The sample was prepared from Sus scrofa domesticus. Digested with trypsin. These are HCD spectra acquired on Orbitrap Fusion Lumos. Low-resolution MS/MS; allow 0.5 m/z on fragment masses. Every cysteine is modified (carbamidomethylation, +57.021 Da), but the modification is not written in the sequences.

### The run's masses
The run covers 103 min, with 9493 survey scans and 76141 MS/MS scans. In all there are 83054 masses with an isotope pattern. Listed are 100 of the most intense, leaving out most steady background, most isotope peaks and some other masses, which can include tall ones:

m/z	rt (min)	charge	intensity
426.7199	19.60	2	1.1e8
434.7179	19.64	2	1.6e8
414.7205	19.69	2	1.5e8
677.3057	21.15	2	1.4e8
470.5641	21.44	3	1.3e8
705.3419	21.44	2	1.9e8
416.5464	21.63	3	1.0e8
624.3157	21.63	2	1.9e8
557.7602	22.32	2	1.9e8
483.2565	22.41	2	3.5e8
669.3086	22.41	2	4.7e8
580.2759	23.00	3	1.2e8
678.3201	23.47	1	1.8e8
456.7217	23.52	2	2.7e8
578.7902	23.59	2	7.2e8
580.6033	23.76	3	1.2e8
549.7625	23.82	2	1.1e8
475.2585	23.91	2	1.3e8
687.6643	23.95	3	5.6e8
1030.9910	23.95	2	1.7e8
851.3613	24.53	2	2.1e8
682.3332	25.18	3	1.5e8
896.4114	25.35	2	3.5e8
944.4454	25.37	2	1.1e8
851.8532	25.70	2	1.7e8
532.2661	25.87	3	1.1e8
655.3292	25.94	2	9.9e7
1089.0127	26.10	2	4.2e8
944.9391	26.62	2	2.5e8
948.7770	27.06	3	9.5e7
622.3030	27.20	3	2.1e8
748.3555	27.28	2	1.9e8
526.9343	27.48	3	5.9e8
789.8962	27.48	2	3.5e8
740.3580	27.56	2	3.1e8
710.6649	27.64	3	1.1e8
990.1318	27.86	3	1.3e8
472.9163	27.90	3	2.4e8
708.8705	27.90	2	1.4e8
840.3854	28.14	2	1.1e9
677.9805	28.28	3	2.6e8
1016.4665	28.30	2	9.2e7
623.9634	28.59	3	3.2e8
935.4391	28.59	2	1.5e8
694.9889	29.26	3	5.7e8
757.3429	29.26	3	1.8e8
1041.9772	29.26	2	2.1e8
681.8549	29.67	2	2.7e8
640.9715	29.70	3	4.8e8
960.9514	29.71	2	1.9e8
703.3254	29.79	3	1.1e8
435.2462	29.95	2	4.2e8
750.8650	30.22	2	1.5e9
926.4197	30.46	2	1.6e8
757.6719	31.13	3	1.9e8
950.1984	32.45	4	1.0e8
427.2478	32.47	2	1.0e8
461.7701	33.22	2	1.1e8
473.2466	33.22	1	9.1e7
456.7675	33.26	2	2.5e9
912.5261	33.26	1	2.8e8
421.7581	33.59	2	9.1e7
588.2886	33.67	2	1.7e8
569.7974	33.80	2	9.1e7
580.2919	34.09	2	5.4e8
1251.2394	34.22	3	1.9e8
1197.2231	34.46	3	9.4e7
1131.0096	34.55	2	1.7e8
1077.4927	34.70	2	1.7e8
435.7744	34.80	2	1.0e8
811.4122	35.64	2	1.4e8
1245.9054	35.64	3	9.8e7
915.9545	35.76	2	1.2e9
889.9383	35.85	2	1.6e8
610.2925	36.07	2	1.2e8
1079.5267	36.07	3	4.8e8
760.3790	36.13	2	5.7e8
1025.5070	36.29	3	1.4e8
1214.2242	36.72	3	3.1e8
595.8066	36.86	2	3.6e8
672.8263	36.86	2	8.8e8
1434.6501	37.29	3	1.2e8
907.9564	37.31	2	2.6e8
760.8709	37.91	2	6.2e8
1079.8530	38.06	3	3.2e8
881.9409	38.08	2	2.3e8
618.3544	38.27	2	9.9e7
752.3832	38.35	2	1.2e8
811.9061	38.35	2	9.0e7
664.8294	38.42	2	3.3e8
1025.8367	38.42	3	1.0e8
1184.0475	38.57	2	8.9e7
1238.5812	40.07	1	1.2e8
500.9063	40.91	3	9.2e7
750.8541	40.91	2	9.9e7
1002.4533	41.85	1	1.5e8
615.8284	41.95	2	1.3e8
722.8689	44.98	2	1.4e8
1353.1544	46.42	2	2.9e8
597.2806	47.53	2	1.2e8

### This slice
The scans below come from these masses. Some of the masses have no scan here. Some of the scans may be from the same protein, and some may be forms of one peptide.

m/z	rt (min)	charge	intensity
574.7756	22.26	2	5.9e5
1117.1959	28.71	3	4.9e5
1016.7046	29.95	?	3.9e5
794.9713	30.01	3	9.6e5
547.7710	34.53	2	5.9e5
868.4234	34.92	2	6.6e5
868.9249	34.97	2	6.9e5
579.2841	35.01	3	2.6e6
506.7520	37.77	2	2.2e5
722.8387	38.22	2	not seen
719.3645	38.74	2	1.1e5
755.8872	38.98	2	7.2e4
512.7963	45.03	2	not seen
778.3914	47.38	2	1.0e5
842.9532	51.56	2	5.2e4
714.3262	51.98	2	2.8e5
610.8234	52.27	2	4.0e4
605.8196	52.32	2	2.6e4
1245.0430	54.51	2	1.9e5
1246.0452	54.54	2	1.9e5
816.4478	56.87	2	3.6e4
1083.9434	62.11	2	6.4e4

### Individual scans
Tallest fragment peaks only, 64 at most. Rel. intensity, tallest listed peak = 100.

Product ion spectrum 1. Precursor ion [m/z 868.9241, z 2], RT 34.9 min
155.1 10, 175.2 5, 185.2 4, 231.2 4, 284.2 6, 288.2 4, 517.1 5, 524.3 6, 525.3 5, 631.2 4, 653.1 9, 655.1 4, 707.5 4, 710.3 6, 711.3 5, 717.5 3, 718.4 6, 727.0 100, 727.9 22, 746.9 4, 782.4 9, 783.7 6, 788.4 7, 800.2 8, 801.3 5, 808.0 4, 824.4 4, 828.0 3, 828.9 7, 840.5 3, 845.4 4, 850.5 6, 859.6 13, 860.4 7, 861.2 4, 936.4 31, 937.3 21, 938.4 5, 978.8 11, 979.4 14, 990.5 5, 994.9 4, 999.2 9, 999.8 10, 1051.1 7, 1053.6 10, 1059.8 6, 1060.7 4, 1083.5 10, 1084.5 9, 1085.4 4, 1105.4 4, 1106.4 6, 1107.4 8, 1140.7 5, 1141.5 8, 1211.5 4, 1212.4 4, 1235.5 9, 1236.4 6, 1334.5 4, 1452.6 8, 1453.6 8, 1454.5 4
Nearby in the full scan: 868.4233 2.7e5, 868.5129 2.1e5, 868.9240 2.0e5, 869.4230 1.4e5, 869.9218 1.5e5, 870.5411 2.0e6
Annotation:
b2 155.1
y1 175.2
b3 284.2
y2 288.2
y4 524.3
b7 653.1
y6 710.3
y13(2+) 727.0
y14-H2O(2+) or b8-H2O 782.4
b8 800.2
b8 isotope 801.3
p-H2O(2+) 859.6
y8 936.4
y8 isotope 937.3
y9 1083.5
y10 1211.5
b12 1212.4
y13 1452.6
y13 isotope 1453.6
Proposed peptides:
#1 GPEPGSQFPEGEHVIR isolated at M+1, 99%

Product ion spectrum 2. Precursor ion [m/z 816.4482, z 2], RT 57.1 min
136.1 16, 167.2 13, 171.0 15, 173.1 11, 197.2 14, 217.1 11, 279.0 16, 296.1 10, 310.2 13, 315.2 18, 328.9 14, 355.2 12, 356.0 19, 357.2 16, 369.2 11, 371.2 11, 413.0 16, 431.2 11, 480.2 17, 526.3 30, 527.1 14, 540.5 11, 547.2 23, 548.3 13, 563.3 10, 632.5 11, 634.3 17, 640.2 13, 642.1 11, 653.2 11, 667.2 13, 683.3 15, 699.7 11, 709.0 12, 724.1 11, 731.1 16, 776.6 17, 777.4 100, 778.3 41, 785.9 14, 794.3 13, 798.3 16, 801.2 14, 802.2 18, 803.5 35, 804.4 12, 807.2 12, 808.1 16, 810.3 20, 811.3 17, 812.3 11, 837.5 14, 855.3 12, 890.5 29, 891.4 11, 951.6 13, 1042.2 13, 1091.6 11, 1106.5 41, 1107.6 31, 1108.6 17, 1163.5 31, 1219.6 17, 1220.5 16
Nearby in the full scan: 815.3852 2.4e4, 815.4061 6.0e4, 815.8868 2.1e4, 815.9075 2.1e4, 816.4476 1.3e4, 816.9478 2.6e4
Annotation:
b2 217.1
b3-H2O 296.1
y3 355.2
b4 413.0
b5 526.3
y7 777.4
y7 isotope 778.3
b8 855.3
y8 890.5
y8 isotope 891.4
y10 1106.5
y10 isotope 1107.6
y11 1219.6
y11 isotope 1220.5
Proposed peptides:
#1 DTPVLSELPEPVVAR[Label:13C(6)15N(4)], 80%

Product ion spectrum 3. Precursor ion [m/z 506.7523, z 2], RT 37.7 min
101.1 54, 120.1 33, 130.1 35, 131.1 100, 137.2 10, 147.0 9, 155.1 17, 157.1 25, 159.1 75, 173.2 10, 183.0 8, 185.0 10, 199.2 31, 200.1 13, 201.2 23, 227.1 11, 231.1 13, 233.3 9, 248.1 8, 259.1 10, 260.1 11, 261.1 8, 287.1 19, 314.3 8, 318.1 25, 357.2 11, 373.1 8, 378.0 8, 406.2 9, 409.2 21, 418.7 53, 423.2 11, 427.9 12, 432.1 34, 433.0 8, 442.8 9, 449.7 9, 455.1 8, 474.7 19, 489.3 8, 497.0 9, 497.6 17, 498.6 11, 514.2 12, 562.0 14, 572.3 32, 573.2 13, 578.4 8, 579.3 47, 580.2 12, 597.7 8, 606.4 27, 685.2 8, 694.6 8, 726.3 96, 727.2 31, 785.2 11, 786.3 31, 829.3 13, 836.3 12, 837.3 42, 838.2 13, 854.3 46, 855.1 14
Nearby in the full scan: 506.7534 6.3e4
Annotation:
F immonium 120.1
a2 131.1
y1 155.1
b2 159.1
a3 259.1
b3 287.1
y2 318.1
y6(2+) 427.9
y3 432.1
y3 isotope 433.0
p-H2O(2+) 497.6
y4 579.3
y4 isotope 580.2
y5 726.3
y5 isotope 727.2
y6 854.3
y6 isotope 855.1
Proposed peptides:
#1 SAQFFNYK[Label:13C(6)15N(2)], 99%

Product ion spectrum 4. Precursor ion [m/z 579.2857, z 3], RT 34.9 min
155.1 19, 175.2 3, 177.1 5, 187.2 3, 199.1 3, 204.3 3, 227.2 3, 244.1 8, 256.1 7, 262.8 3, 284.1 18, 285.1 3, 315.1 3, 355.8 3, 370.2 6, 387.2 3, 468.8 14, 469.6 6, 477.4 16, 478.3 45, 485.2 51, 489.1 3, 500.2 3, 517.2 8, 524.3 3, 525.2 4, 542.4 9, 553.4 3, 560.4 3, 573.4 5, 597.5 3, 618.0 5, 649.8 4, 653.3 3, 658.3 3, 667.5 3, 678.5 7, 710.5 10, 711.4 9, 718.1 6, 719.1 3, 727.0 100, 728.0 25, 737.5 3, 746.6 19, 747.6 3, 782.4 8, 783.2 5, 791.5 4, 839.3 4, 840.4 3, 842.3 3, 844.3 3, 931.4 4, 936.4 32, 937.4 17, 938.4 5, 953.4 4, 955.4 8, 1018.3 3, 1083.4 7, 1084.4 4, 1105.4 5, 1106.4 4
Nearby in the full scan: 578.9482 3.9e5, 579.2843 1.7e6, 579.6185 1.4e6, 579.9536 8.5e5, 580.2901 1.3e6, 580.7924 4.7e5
Annotation:
b2 155.1
y1 175.2
a3 256.1
b3 284.1
y3 387.2
y8(2+) 468.8
y13(3+) 485.2
y4 524.3
b6 525.2
y9(2+) or b11(2+) 542.4
y11(2+) 649.8
y12(2+) 678.5
y6 710.5
y13(2+) 727.0
y14(2+) 791.5
y7 839.3
y8 936.4
y8 isotope 937.4
Proposed peptides:
#1 GPEPGSQFPEGEHVIR, 99%

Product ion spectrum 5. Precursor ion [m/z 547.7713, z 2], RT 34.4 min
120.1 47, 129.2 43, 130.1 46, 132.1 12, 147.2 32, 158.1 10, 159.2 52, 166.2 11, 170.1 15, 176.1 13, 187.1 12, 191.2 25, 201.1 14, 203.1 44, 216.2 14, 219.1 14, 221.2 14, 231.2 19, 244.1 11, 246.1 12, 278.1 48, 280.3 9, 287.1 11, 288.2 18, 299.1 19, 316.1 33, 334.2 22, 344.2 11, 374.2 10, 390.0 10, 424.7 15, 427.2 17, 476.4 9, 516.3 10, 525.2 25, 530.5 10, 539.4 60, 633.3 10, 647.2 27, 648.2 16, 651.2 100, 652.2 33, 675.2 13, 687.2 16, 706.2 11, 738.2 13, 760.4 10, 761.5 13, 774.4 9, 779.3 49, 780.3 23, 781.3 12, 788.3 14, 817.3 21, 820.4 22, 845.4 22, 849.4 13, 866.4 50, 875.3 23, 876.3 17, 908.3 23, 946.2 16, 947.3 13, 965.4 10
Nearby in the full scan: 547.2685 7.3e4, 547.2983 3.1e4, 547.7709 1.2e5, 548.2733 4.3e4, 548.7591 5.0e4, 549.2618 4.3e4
Annotation:
F immonium 120.1
y1 147.2
y2 278.1
a2 288.2
b2 316.1
b3-NH3 427.2
y5 651.2
y5 isotope 652.2
y6 779.3
y6 isotope 780.3
b6 817.3
y7 908.3
Proposed peptides:
#1 WEKPFEMK, 95%

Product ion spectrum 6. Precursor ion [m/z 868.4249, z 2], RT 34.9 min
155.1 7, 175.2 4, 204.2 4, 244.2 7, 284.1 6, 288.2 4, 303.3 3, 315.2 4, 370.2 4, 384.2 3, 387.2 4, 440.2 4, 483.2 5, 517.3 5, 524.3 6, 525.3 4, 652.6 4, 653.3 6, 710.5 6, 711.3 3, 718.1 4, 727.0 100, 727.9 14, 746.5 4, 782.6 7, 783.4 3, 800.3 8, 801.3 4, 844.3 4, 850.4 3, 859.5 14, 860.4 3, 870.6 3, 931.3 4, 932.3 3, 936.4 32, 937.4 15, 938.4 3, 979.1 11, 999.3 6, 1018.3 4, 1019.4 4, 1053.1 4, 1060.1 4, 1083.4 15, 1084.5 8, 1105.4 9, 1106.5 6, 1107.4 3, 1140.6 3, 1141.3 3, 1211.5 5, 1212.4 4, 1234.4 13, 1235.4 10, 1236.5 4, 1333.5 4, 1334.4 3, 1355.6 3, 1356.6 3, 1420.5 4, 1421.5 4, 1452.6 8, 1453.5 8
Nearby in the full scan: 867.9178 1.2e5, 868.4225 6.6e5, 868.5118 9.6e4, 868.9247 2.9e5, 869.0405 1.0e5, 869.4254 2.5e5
Same neutral mass as scan 4, in a different charge state and at about the same time. Recurring here: that scan's b2, b3, y1, y3, y4, y6, y8 and y13(2+).
Annotation:
b2 155.1
y1 175.2
b3 284.1
y2 288.2
y3-NH3 370.2
y3 387.2
y4 524.3
y6 710.5
y13(2+) 727.0
b8 800.3
b8 isotope 801.3
p-H2O(2+) 859.5
y8 936.4
y8 isotope 937.4
y9 or b11 1083.4
y10 1211.5
y12 1355.6
y12 isotope 1356.6
y13 1452.6
y13 isotope 1453.5
Proposed peptides:
#1 GPEPGSQFPEGEHVIR, 99%

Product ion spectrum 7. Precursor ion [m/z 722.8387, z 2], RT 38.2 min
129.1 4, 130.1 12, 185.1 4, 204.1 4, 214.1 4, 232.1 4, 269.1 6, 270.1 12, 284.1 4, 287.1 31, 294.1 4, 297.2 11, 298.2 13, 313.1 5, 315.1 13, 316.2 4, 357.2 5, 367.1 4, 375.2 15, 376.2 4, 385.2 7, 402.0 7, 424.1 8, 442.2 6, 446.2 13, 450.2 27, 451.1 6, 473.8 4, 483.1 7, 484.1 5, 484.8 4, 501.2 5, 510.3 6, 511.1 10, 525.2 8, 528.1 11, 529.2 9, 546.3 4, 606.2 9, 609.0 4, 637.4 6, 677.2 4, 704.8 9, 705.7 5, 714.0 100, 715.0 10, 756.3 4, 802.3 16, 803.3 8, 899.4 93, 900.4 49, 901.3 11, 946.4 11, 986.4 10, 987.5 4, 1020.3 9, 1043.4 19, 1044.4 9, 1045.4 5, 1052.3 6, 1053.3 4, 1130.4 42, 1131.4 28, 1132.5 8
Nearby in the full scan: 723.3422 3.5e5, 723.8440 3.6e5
Annotation:
y1-H2O 129.1
a2 287.1
b2-H2O 297.2
b2-NH3 298.2
b2 315.1
y3-H2O 357.2
y3 375.2
y3 isotope 376.2
b3-NH3 385.2
b3 402.0
b4-NH3 442.2
y4 446.2
y8(2+) 450.2
b5-H2O 528.1
b5 546.3
y5 606.2
p-H2O(2+) 714.0
y7 802.3
y7 isotope 803.3
y8 899.4
y8 isotope 900.4
y9 986.4
y9 isotope 987.5
y10 1043.4
y10 isotope 1044.4
b10-H2O 1052.3
y11 1130.4
y11 isotope 1131.4
Proposed peptides:
#1 QWSGSPPVCAPMK, 99%

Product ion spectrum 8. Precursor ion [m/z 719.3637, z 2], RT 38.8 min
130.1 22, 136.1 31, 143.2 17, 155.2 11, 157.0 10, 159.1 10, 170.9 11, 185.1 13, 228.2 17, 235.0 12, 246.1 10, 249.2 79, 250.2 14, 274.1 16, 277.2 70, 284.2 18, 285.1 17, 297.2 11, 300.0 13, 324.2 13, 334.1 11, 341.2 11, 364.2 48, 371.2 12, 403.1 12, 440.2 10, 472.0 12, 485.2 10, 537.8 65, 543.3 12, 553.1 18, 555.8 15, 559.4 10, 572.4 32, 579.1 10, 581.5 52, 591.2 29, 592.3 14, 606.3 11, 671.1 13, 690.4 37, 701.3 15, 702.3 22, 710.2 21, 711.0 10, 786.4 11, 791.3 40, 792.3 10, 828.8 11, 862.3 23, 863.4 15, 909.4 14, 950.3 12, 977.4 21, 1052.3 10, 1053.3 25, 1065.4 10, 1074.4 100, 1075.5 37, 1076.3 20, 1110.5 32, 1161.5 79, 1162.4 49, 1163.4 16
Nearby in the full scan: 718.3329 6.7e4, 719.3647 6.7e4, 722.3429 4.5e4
Annotation:
y1-H2O 157.0
a2 249.2
y2 274.1
b2 277.2
b3 364.2
y3 403.1
y10(2+) 537.8
y11(2+) 581.5
y5 591.2
y5 isotope 592.3
y6 690.4
p-H2O(2+) 710.2
y7 791.3
y7 isotope 792.3
y8 862.3
y8 isotope 863.4
y9 977.4
y10 1074.4
y10 isotope 1075.5
y11 1161.5
y11 isotope 1162.4
Proposed peptides:
#1 YLSPDATVSTEVR, 99%

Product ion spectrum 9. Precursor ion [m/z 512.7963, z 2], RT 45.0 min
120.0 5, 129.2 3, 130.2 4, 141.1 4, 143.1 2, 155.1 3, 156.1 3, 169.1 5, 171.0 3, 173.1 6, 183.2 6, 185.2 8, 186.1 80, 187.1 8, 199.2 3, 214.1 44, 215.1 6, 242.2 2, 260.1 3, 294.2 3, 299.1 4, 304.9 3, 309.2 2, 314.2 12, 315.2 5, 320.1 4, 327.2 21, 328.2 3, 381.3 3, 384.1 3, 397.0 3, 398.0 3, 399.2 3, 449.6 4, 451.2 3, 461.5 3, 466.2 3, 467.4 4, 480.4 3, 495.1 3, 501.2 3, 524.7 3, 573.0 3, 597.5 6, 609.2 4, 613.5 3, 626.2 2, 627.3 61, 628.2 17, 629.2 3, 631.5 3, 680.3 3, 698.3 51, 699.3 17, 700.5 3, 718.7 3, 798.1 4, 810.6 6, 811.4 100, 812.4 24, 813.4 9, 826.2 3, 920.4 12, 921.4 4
Annotation:
y1 185.2
a2 186.1
b2 214.1
a3 299.1
b3-H2O 309.2
y5(2+) 314.2
b3 327.2
b4-NH3 381.3
y5-H2O 609.2
y5 627.3
y5 isotope 628.2
y6-H2O 680.3
y6 698.3
y6 isotope 699.3
y7 811.4
y7 isotope 812.4
Proposed peptides:
#1 NVLAPLMTR[Label:13C(6)15N(4)], 99%

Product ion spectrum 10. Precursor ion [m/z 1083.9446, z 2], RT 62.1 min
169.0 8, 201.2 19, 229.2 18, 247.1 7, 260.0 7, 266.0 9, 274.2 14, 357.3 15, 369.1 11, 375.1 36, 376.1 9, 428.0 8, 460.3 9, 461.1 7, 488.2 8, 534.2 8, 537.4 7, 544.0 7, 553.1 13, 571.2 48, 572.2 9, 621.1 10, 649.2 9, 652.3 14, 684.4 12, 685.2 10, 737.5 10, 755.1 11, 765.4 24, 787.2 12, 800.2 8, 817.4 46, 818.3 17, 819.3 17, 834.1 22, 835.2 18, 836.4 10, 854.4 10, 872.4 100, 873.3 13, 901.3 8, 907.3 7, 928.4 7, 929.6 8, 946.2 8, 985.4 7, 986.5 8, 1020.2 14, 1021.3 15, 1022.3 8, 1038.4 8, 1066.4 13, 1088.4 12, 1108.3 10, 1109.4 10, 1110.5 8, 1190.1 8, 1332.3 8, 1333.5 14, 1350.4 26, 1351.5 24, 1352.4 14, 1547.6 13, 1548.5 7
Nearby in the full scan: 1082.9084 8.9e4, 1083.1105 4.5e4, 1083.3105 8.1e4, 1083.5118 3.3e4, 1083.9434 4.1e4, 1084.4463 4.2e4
Annotation:
y2 247.1
b2 274.2
b4 534.2
y5 or a5 621.1
b5 649.2
y7 817.4
y7 isotope 818.3
b7 834.1
y8-H2O 928.4
y8 946.2
y9-H2O 985.4
b8 1020.2
b12-H2O 1332.3
y12 1333.5
b12 1350.4
b12 isotope 1351.5
Proposed peptides:
#1 ICMEDGQWSGGEPVCVDID, 99%

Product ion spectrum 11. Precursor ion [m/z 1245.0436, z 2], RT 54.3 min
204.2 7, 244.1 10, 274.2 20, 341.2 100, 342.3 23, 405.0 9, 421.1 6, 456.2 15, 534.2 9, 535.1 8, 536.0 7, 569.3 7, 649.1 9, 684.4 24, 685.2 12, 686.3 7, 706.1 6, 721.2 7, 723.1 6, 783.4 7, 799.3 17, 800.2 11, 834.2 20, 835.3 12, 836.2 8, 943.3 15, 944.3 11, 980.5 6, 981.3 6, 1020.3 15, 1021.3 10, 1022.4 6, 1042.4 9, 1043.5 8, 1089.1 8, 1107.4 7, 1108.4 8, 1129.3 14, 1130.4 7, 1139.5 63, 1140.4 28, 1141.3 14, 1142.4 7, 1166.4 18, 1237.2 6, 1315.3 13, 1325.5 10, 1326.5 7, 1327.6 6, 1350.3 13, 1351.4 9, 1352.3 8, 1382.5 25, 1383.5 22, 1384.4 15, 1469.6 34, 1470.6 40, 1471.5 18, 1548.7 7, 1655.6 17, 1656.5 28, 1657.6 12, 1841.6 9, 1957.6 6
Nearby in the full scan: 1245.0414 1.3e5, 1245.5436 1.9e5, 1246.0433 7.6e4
Against scan 10, the neutral mass is about 322.20 Da heavier. The peaks in common include scan 10's b2, b4, b5, b7, b8 and b12. Shifted by that mass: that scan's y2 to 569.3 (y5 here), y7 to 1139.5 (y10 here), y12 to 1655.6 (y15 here).
Annotation:
y2 244.1
b2 274.2
y3 341.2
b3 405.0
y4 456.2
b4 534.2
y5 569.3
b5 649.1
y6 684.4
y6 isotope 685.2
b6 706.1
y7 783.4
b7 834.2
b7 isotope 835.3
y8 943.3
y8 isotope 944.3
b8 1020.3
b8 isotope 1021.3
y9 1042.4
b9-H2O 1089.1
b9 1107.4
y20(2+) 1108.4
y10 1139.5
y10 isotope 1140.4
y12 1325.5
y12 isotope 1326.5
b12 1350.3
b12 isotope 1351.4
y13 1382.5
y13 isotope 1383.5
y14 1469.6
y15 1655.6
Proposed peptides:
#1 ICMEDGQWSGGEPVCVDIDPPK, 99%

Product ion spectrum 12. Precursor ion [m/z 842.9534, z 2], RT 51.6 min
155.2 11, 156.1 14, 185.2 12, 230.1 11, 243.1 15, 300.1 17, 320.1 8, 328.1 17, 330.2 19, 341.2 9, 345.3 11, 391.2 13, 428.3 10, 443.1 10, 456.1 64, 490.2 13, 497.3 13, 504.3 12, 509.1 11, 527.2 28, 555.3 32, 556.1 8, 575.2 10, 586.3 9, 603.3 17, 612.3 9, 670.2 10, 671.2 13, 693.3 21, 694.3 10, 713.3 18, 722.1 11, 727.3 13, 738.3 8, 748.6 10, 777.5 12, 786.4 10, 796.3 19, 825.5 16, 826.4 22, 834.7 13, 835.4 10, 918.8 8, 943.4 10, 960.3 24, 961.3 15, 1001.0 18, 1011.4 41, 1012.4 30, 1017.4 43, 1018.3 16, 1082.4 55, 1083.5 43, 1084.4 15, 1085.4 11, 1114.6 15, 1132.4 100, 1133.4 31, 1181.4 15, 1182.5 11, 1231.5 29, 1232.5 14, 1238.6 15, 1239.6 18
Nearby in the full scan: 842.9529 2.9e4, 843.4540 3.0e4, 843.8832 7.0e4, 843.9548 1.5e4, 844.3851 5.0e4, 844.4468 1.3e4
Annotation:
y1 155.2
b2 185.2
b3 300.1
y4 497.3
b5 504.3
a6 575.2
b6 603.3
y5 612.3
y13(2+) 693.3
y6 713.3
y15(2+) 786.4
y7 826.4
y9 1011.4
y9 isotope 1012.4
y10 1082.4
y10 isotope 1083.5
y11 1181.4
y11 isotope 1182.5
y12 1238.6
Proposed peptides:
#1 LADFGVAGQLTDTQIK[Label:13C(6)15N(2)], 99%

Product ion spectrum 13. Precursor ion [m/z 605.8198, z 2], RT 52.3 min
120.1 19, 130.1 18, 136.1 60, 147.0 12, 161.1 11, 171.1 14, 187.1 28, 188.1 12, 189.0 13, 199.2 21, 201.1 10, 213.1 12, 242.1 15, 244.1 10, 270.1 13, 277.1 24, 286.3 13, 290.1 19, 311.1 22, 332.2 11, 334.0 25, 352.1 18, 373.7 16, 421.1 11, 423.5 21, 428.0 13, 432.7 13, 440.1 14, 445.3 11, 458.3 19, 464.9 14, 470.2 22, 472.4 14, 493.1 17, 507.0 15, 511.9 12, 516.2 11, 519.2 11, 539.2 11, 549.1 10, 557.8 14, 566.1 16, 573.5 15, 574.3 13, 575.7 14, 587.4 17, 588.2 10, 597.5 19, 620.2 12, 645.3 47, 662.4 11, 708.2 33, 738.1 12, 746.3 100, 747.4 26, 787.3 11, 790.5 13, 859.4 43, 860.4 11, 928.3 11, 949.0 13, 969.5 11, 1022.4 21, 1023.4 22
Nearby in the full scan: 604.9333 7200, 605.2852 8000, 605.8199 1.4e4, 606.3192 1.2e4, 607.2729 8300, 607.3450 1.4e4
Annotation:
Y immonium 136.1
a2 161.1
b2-H2O 171.1
b2 189.0
y2 290.1
b3-H2O 334.0
b3 352.1
y6(2+) 373.7
y8(2+) 511.9
y4 516.2
b5 566.1
y5 645.3
y6 746.3
y6 isotope 747.4
y7 859.4
y7 isotope 860.4
y8 1022.4
Proposed peptides:
#1 TSYLTELIDR, 85%

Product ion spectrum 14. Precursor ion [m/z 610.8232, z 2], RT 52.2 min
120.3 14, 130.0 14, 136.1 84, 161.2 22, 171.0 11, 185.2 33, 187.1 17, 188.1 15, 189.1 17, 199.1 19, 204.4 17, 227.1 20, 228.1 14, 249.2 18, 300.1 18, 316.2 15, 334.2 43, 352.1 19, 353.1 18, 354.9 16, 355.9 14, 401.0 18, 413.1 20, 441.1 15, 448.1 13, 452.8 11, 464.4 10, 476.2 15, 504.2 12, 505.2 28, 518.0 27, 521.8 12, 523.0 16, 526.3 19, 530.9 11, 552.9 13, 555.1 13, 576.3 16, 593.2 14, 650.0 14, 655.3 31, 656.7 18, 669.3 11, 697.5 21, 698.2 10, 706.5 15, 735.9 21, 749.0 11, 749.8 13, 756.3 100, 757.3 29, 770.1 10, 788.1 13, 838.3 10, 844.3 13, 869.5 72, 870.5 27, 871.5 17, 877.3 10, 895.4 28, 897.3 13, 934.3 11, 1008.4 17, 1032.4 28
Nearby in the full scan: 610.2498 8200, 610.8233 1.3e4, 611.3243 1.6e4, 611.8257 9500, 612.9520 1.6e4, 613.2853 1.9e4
Relative to scan 13, the neutral mass is about 10.01 Da heavier. The peaks in common include that scan's b2 and b3. Shifted by that mass: scan 13's y2 to 300.1, y4 to 526.3, y5 to 655.3, y6 to 756.3, y7 to 869.5.
Annotation:
Y immonium 136.1
b2-H2O 171.0
y1 185.2
b2 189.1
y2 300.1
b3-H2O 334.2
b3 352.1
y3 413.1
y4 526.3
y5 655.3
y6 756.3
y6 isotope 757.3
y7 869.5
y7 isotope 870.5
y8 1032.4
Proposed peptides:
#1 TSYLTELIDR[Label:13C(6)15N(4)], 99%

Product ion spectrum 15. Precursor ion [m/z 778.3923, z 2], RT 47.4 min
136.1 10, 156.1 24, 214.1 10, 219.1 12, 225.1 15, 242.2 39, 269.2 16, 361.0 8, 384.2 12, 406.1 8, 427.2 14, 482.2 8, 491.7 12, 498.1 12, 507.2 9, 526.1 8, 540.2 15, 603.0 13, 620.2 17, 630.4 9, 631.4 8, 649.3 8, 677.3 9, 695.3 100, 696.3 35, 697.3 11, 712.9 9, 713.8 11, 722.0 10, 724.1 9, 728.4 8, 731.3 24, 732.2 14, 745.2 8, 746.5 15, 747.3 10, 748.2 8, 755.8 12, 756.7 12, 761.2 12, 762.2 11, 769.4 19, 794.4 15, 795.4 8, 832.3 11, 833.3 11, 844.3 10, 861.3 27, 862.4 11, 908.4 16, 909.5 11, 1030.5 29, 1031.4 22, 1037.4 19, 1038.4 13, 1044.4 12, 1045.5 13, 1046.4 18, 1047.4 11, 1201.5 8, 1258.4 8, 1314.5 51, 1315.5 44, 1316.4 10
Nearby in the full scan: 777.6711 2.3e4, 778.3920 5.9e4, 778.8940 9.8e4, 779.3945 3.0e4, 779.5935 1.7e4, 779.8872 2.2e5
Annotation:
Y immonium 136.1
y1 156.1
a2 214.1
b2-NH3 225.1
b2 242.2
y2 269.2
y3 384.2
a6 620.2
y6-H2O 677.3
y6 695.3
y6 isotope 696.3
y13(2+) 722.0
b7-NH3 745.2
p-H2O(2+) 769.4
y7 794.4
y7 isotope 795.4
b8-NH3 844.3
b8 861.3
b8 isotope 862.4
y8 908.4
y8 isotope 909.5
y9 1037.4
y9 isotope 1038.4
y12 1314.5
y12 isotope 1315.5
Proposed peptides:
#1 IQGGYENVPTIDIH, 99%

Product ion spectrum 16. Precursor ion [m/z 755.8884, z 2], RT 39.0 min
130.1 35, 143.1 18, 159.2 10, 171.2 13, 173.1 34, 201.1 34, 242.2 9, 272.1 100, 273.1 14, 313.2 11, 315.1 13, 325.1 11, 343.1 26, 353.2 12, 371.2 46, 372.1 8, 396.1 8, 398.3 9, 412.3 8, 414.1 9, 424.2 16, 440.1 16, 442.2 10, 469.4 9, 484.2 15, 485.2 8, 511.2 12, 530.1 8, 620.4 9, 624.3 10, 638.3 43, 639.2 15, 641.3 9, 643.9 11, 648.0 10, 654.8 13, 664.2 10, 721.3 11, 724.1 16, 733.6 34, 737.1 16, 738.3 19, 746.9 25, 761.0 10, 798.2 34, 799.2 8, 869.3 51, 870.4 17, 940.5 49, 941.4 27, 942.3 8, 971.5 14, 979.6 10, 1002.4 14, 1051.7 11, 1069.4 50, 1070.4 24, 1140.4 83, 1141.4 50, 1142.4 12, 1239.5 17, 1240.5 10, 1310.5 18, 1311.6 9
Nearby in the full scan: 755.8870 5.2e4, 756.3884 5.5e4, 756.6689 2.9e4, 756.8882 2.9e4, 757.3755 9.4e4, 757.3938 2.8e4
Annotation:
a2 173.1
b2 201.1
b3 272.1
a4 343.1
b4-H2O or y3-H2O 353.2
y3 or b4 371.2
a5 414.1
b5-H2O 424.2
b5 442.2
y4 484.2
y12(2+) or y6-H2O 620.4
b7-H2O 624.3
y6 638.3
y6 isotope 639.2
p-H2O(2+) 746.9
y7 798.2
y7 isotope 799.2
y8 869.3
y8 isotope 870.4
y9 940.5
y9 isotope 941.4
y10 1069.4
y10 isotope 1070.4
y11 1140.4
y11 isotope 1141.4
y12 1239.5
y12 isotope 1240.5
y13 1310.5
y13 isotope 1311.6
Proposed peptides:
#1 SIAVAEAACPGITDK[Label:13C(6)15N(2)], 99%

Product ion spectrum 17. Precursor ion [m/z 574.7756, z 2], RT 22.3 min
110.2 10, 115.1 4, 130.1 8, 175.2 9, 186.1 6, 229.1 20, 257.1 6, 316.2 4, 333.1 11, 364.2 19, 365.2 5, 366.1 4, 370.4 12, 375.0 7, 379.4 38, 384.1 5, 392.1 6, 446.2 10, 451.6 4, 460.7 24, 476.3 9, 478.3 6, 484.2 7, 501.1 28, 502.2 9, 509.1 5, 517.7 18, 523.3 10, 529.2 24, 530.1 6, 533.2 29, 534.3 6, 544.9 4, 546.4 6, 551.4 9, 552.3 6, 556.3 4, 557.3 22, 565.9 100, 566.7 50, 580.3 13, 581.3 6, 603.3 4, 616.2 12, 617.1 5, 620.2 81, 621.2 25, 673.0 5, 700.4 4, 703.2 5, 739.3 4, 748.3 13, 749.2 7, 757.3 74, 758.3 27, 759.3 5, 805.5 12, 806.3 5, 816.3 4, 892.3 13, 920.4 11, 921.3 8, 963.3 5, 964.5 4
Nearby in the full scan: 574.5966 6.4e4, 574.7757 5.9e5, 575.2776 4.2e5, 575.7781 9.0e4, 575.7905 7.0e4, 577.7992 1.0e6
Annotation:
H immonium 110.2
b2 115.1
y1 175.2
b3 229.1
y3 333.1
a4 364.2
y7(2+) 379.4
b4 392.1
y4 446.2
y8(2+) 460.7
a5 501.1
y9(2+) 517.7
b5 529.2
b5 isotope 530.1
y5 533.2
y5 isotope 534.3
p-H2O(2+) 565.9
y6-NH3 603.3
b6 616.2
b6 isotope 617.1
y6 620.2
y6 isotope 621.2
b7 703.2
y7-H2O 739.3
y7 757.3
y7 isotope 758.3
b8 816.3
y8 920.4
y8 isotope 921.3
Proposed peptides:
#1 GGNYHSSLGTR, 99%

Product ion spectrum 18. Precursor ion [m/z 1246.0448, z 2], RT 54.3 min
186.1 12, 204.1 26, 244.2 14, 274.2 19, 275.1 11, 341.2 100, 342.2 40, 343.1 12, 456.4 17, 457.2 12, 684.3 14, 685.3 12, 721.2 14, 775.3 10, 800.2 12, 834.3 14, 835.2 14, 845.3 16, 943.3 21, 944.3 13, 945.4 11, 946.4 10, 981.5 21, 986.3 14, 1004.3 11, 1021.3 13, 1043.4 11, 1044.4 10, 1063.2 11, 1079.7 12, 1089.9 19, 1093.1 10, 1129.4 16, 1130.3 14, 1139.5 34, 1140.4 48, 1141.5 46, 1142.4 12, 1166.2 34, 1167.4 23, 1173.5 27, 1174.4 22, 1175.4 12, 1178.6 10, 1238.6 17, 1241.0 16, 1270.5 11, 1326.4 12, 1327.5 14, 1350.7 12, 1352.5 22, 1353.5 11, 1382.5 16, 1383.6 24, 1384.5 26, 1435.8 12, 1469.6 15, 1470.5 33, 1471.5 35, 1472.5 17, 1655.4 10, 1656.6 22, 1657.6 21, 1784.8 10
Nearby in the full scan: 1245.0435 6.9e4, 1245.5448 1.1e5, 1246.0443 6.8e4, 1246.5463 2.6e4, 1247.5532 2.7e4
Annotation:
y2 244.2
b2 274.2
y3 341.2
y4 456.4
y6 684.3
b7 834.3
y8 943.3
y8 isotope 944.3
y10 1139.5
b12 1350.7
y13 1382.5
y14 1469.6
Proposed peptides:
#1 ICMEDGQWSGGEPVCVDIDPPK isolated at M+2, 95%

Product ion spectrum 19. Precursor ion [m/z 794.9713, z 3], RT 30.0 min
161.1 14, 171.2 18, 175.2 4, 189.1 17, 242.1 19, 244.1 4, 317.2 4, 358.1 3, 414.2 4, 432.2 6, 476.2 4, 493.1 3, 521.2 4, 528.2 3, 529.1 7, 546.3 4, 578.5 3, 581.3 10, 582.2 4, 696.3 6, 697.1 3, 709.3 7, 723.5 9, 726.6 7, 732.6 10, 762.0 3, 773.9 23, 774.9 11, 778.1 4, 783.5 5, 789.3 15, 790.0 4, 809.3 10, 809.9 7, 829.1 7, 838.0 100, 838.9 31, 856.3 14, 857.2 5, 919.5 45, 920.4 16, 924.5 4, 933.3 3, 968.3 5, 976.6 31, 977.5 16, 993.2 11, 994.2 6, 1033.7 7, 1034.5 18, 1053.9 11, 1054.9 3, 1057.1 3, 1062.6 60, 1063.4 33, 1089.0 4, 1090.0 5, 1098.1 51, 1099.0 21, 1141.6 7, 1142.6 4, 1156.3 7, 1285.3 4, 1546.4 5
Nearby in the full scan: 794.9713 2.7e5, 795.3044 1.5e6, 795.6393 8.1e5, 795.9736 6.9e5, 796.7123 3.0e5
Annotation:
a2 161.1
b2-H2O 171.2
y1 175.2
b2 189.1
b3-H2O 242.1
b4 317.2
b5-H2O 414.2
b5 432.2
b6-H2O 528.2
b6-NH3 529.1
b6 546.3
y5 581.3
y5 isotope 582.2
y6 696.3
y6 isotope 697.1
b7 709.3
y11(2+) 723.5
y19(3+) 732.6
y12(2+) 773.9
p-H2O(3+) 789.3
y13(2+) or a9 809.3
y14(2+) 838.0
y7 856.3
y7 isotope 857.2
y15(2+) 919.5
y16(2+) 976.6
y8 993.2
y8 isotope 994.2
y17(2+) 1033.7
y18(2+) 1062.6
y19-H2O(2+) 1089.0
y19(2+) 1098.1
y20(2+) 1141.6
y9 1156.3
y10 1285.3
y12 1546.4
Proposed peptides:
#1 TSAGDNYGATCEYHCDGGYER, 99%

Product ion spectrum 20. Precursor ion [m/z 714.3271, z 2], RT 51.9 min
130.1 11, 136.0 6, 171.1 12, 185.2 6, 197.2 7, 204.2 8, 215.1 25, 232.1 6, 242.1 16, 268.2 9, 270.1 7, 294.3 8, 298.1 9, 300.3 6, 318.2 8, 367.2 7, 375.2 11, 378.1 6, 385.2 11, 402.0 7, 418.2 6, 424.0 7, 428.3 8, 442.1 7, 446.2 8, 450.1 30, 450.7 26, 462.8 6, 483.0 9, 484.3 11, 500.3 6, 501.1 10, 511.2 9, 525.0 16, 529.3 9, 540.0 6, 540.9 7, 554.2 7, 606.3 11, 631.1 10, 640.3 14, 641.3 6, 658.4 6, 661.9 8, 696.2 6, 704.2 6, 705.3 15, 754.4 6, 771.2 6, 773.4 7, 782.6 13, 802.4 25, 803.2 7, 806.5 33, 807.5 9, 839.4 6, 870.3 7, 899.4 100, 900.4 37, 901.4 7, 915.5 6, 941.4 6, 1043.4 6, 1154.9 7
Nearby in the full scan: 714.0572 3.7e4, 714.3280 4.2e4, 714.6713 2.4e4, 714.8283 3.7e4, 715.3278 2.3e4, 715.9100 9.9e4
Relative to scan 7, the neutral mass is about 17.02 Da lighter. Shared peaks include scan 7's y3, y4, y5, y7, y8, y8(2+) and y10. Shifted by that mass: that scan's b2 to 298.1, b3 to 385.2, b5 to 529.3.
Annotation:
y1-NH3 130.1
a2 270.1
b2 298.1
b3-H2O 367.2
y3 375.2
b3 385.2
y4-H2O 428.3
b4 442.1
y4 446.2
y8(2+) 450.1
a5 501.1
b5-H2O 511.2
b5 529.3
y5 606.3
y7 802.4
y7 isotope 803.2
y8 899.4
y8 isotope 900.4
y10 1043.4
Proposed peptides:
#1 [Gln->pyro-Glu]-QWSGSPPVCAPMK, 99%

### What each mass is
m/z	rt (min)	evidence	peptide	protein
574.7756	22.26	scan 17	GGNYHSSLGTR	SRPX2
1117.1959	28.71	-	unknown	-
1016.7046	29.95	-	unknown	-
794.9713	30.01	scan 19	TSAGDNYGATCEYHCDGGYER	SRPX2
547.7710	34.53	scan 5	WEKPFEMK	SERPINA1 of Bos taurus, a contaminant
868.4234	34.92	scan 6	GPEPGSQFPEGEHVIR	SRPX2
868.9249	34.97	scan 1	GPEPGSQFPEGEHVIR isolated at M+1	SRPX2
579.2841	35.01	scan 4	GPEPGSQFPEGEHVIR	SRPX2
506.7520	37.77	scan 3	SAQFFNYK[Label:13C(6)15N(2)]	PLOD1
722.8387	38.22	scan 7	QWSGSPPVCAPMK	SRPX2
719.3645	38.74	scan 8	YLSPDATVSTEVR	AEBP1
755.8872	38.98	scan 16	SIAVAEAACPGITDK[Label:13C(6)15N(2)]	Serine/threonine-protein kinase 26 (A0A4X1WA57)
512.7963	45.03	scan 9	NVLAPLMTR[Label:13C(6)15N(4)]	PLOD1
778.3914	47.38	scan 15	IQGGYENVPTIDIH	PLOD1
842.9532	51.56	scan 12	LADFGVAGQLTDTQIK[Label:13C(6)15N(2)]	Serine/threonine-protein kinase 26 (A0A4X1WA57)
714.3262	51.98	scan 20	[Gln->pyro-Glu]-QWSGSPPVCAPMK	SRPX2
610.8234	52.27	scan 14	TSYLTELIDR[Label:13C(6)15N(4)]	Serine/threonine-protein kinase 26 (A0A4X1WA57)
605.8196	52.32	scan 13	TSYLTELIDR	Serine/threonine-protein kinase 26 (A0A4X1WA57)
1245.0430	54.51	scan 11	ICMEDGQWSGGEPVCVDIDPPK	SRPX2
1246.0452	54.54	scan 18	ICMEDGQWSGGEPVCVDIDPPK isolated at M+2	SRPX2
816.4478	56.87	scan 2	DTPVLSELPEPVVAR[Label:13C(6)15N(4)] (uncertain)	AEBP1, if the peptide is right
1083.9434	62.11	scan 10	ICMEDGQWSGGEPVCVDID	SRPX2

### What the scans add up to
- Scans 1, 4, 6, 7, 10, 11, 17, 18, 19 and 20: 6 peptides of Sushi repeat-containing protein SRPX2 (SRPX2, A0A4X1W4A0). These scans cover residues 76-86, 162-183, 225-240, 278-298 and 311-323 of its 465 residues.
- Scans 3, 9 and 15: 3 peptides of Procollagen-lysine,2-oxoglutarate 5-dioxygenase 1 (PLOD1, A0A8D1RHE5). These scans cover residues 48-55, 401-409 and 588-601 of its 726 residues.
- Scans 12, 13, 14 and 16: 3 peptides of Serine/threonine-protein kinase 26 (A0A4X1WA57). These scans cover residues 320-335, 441-450 and 544-558 of its 576 residues.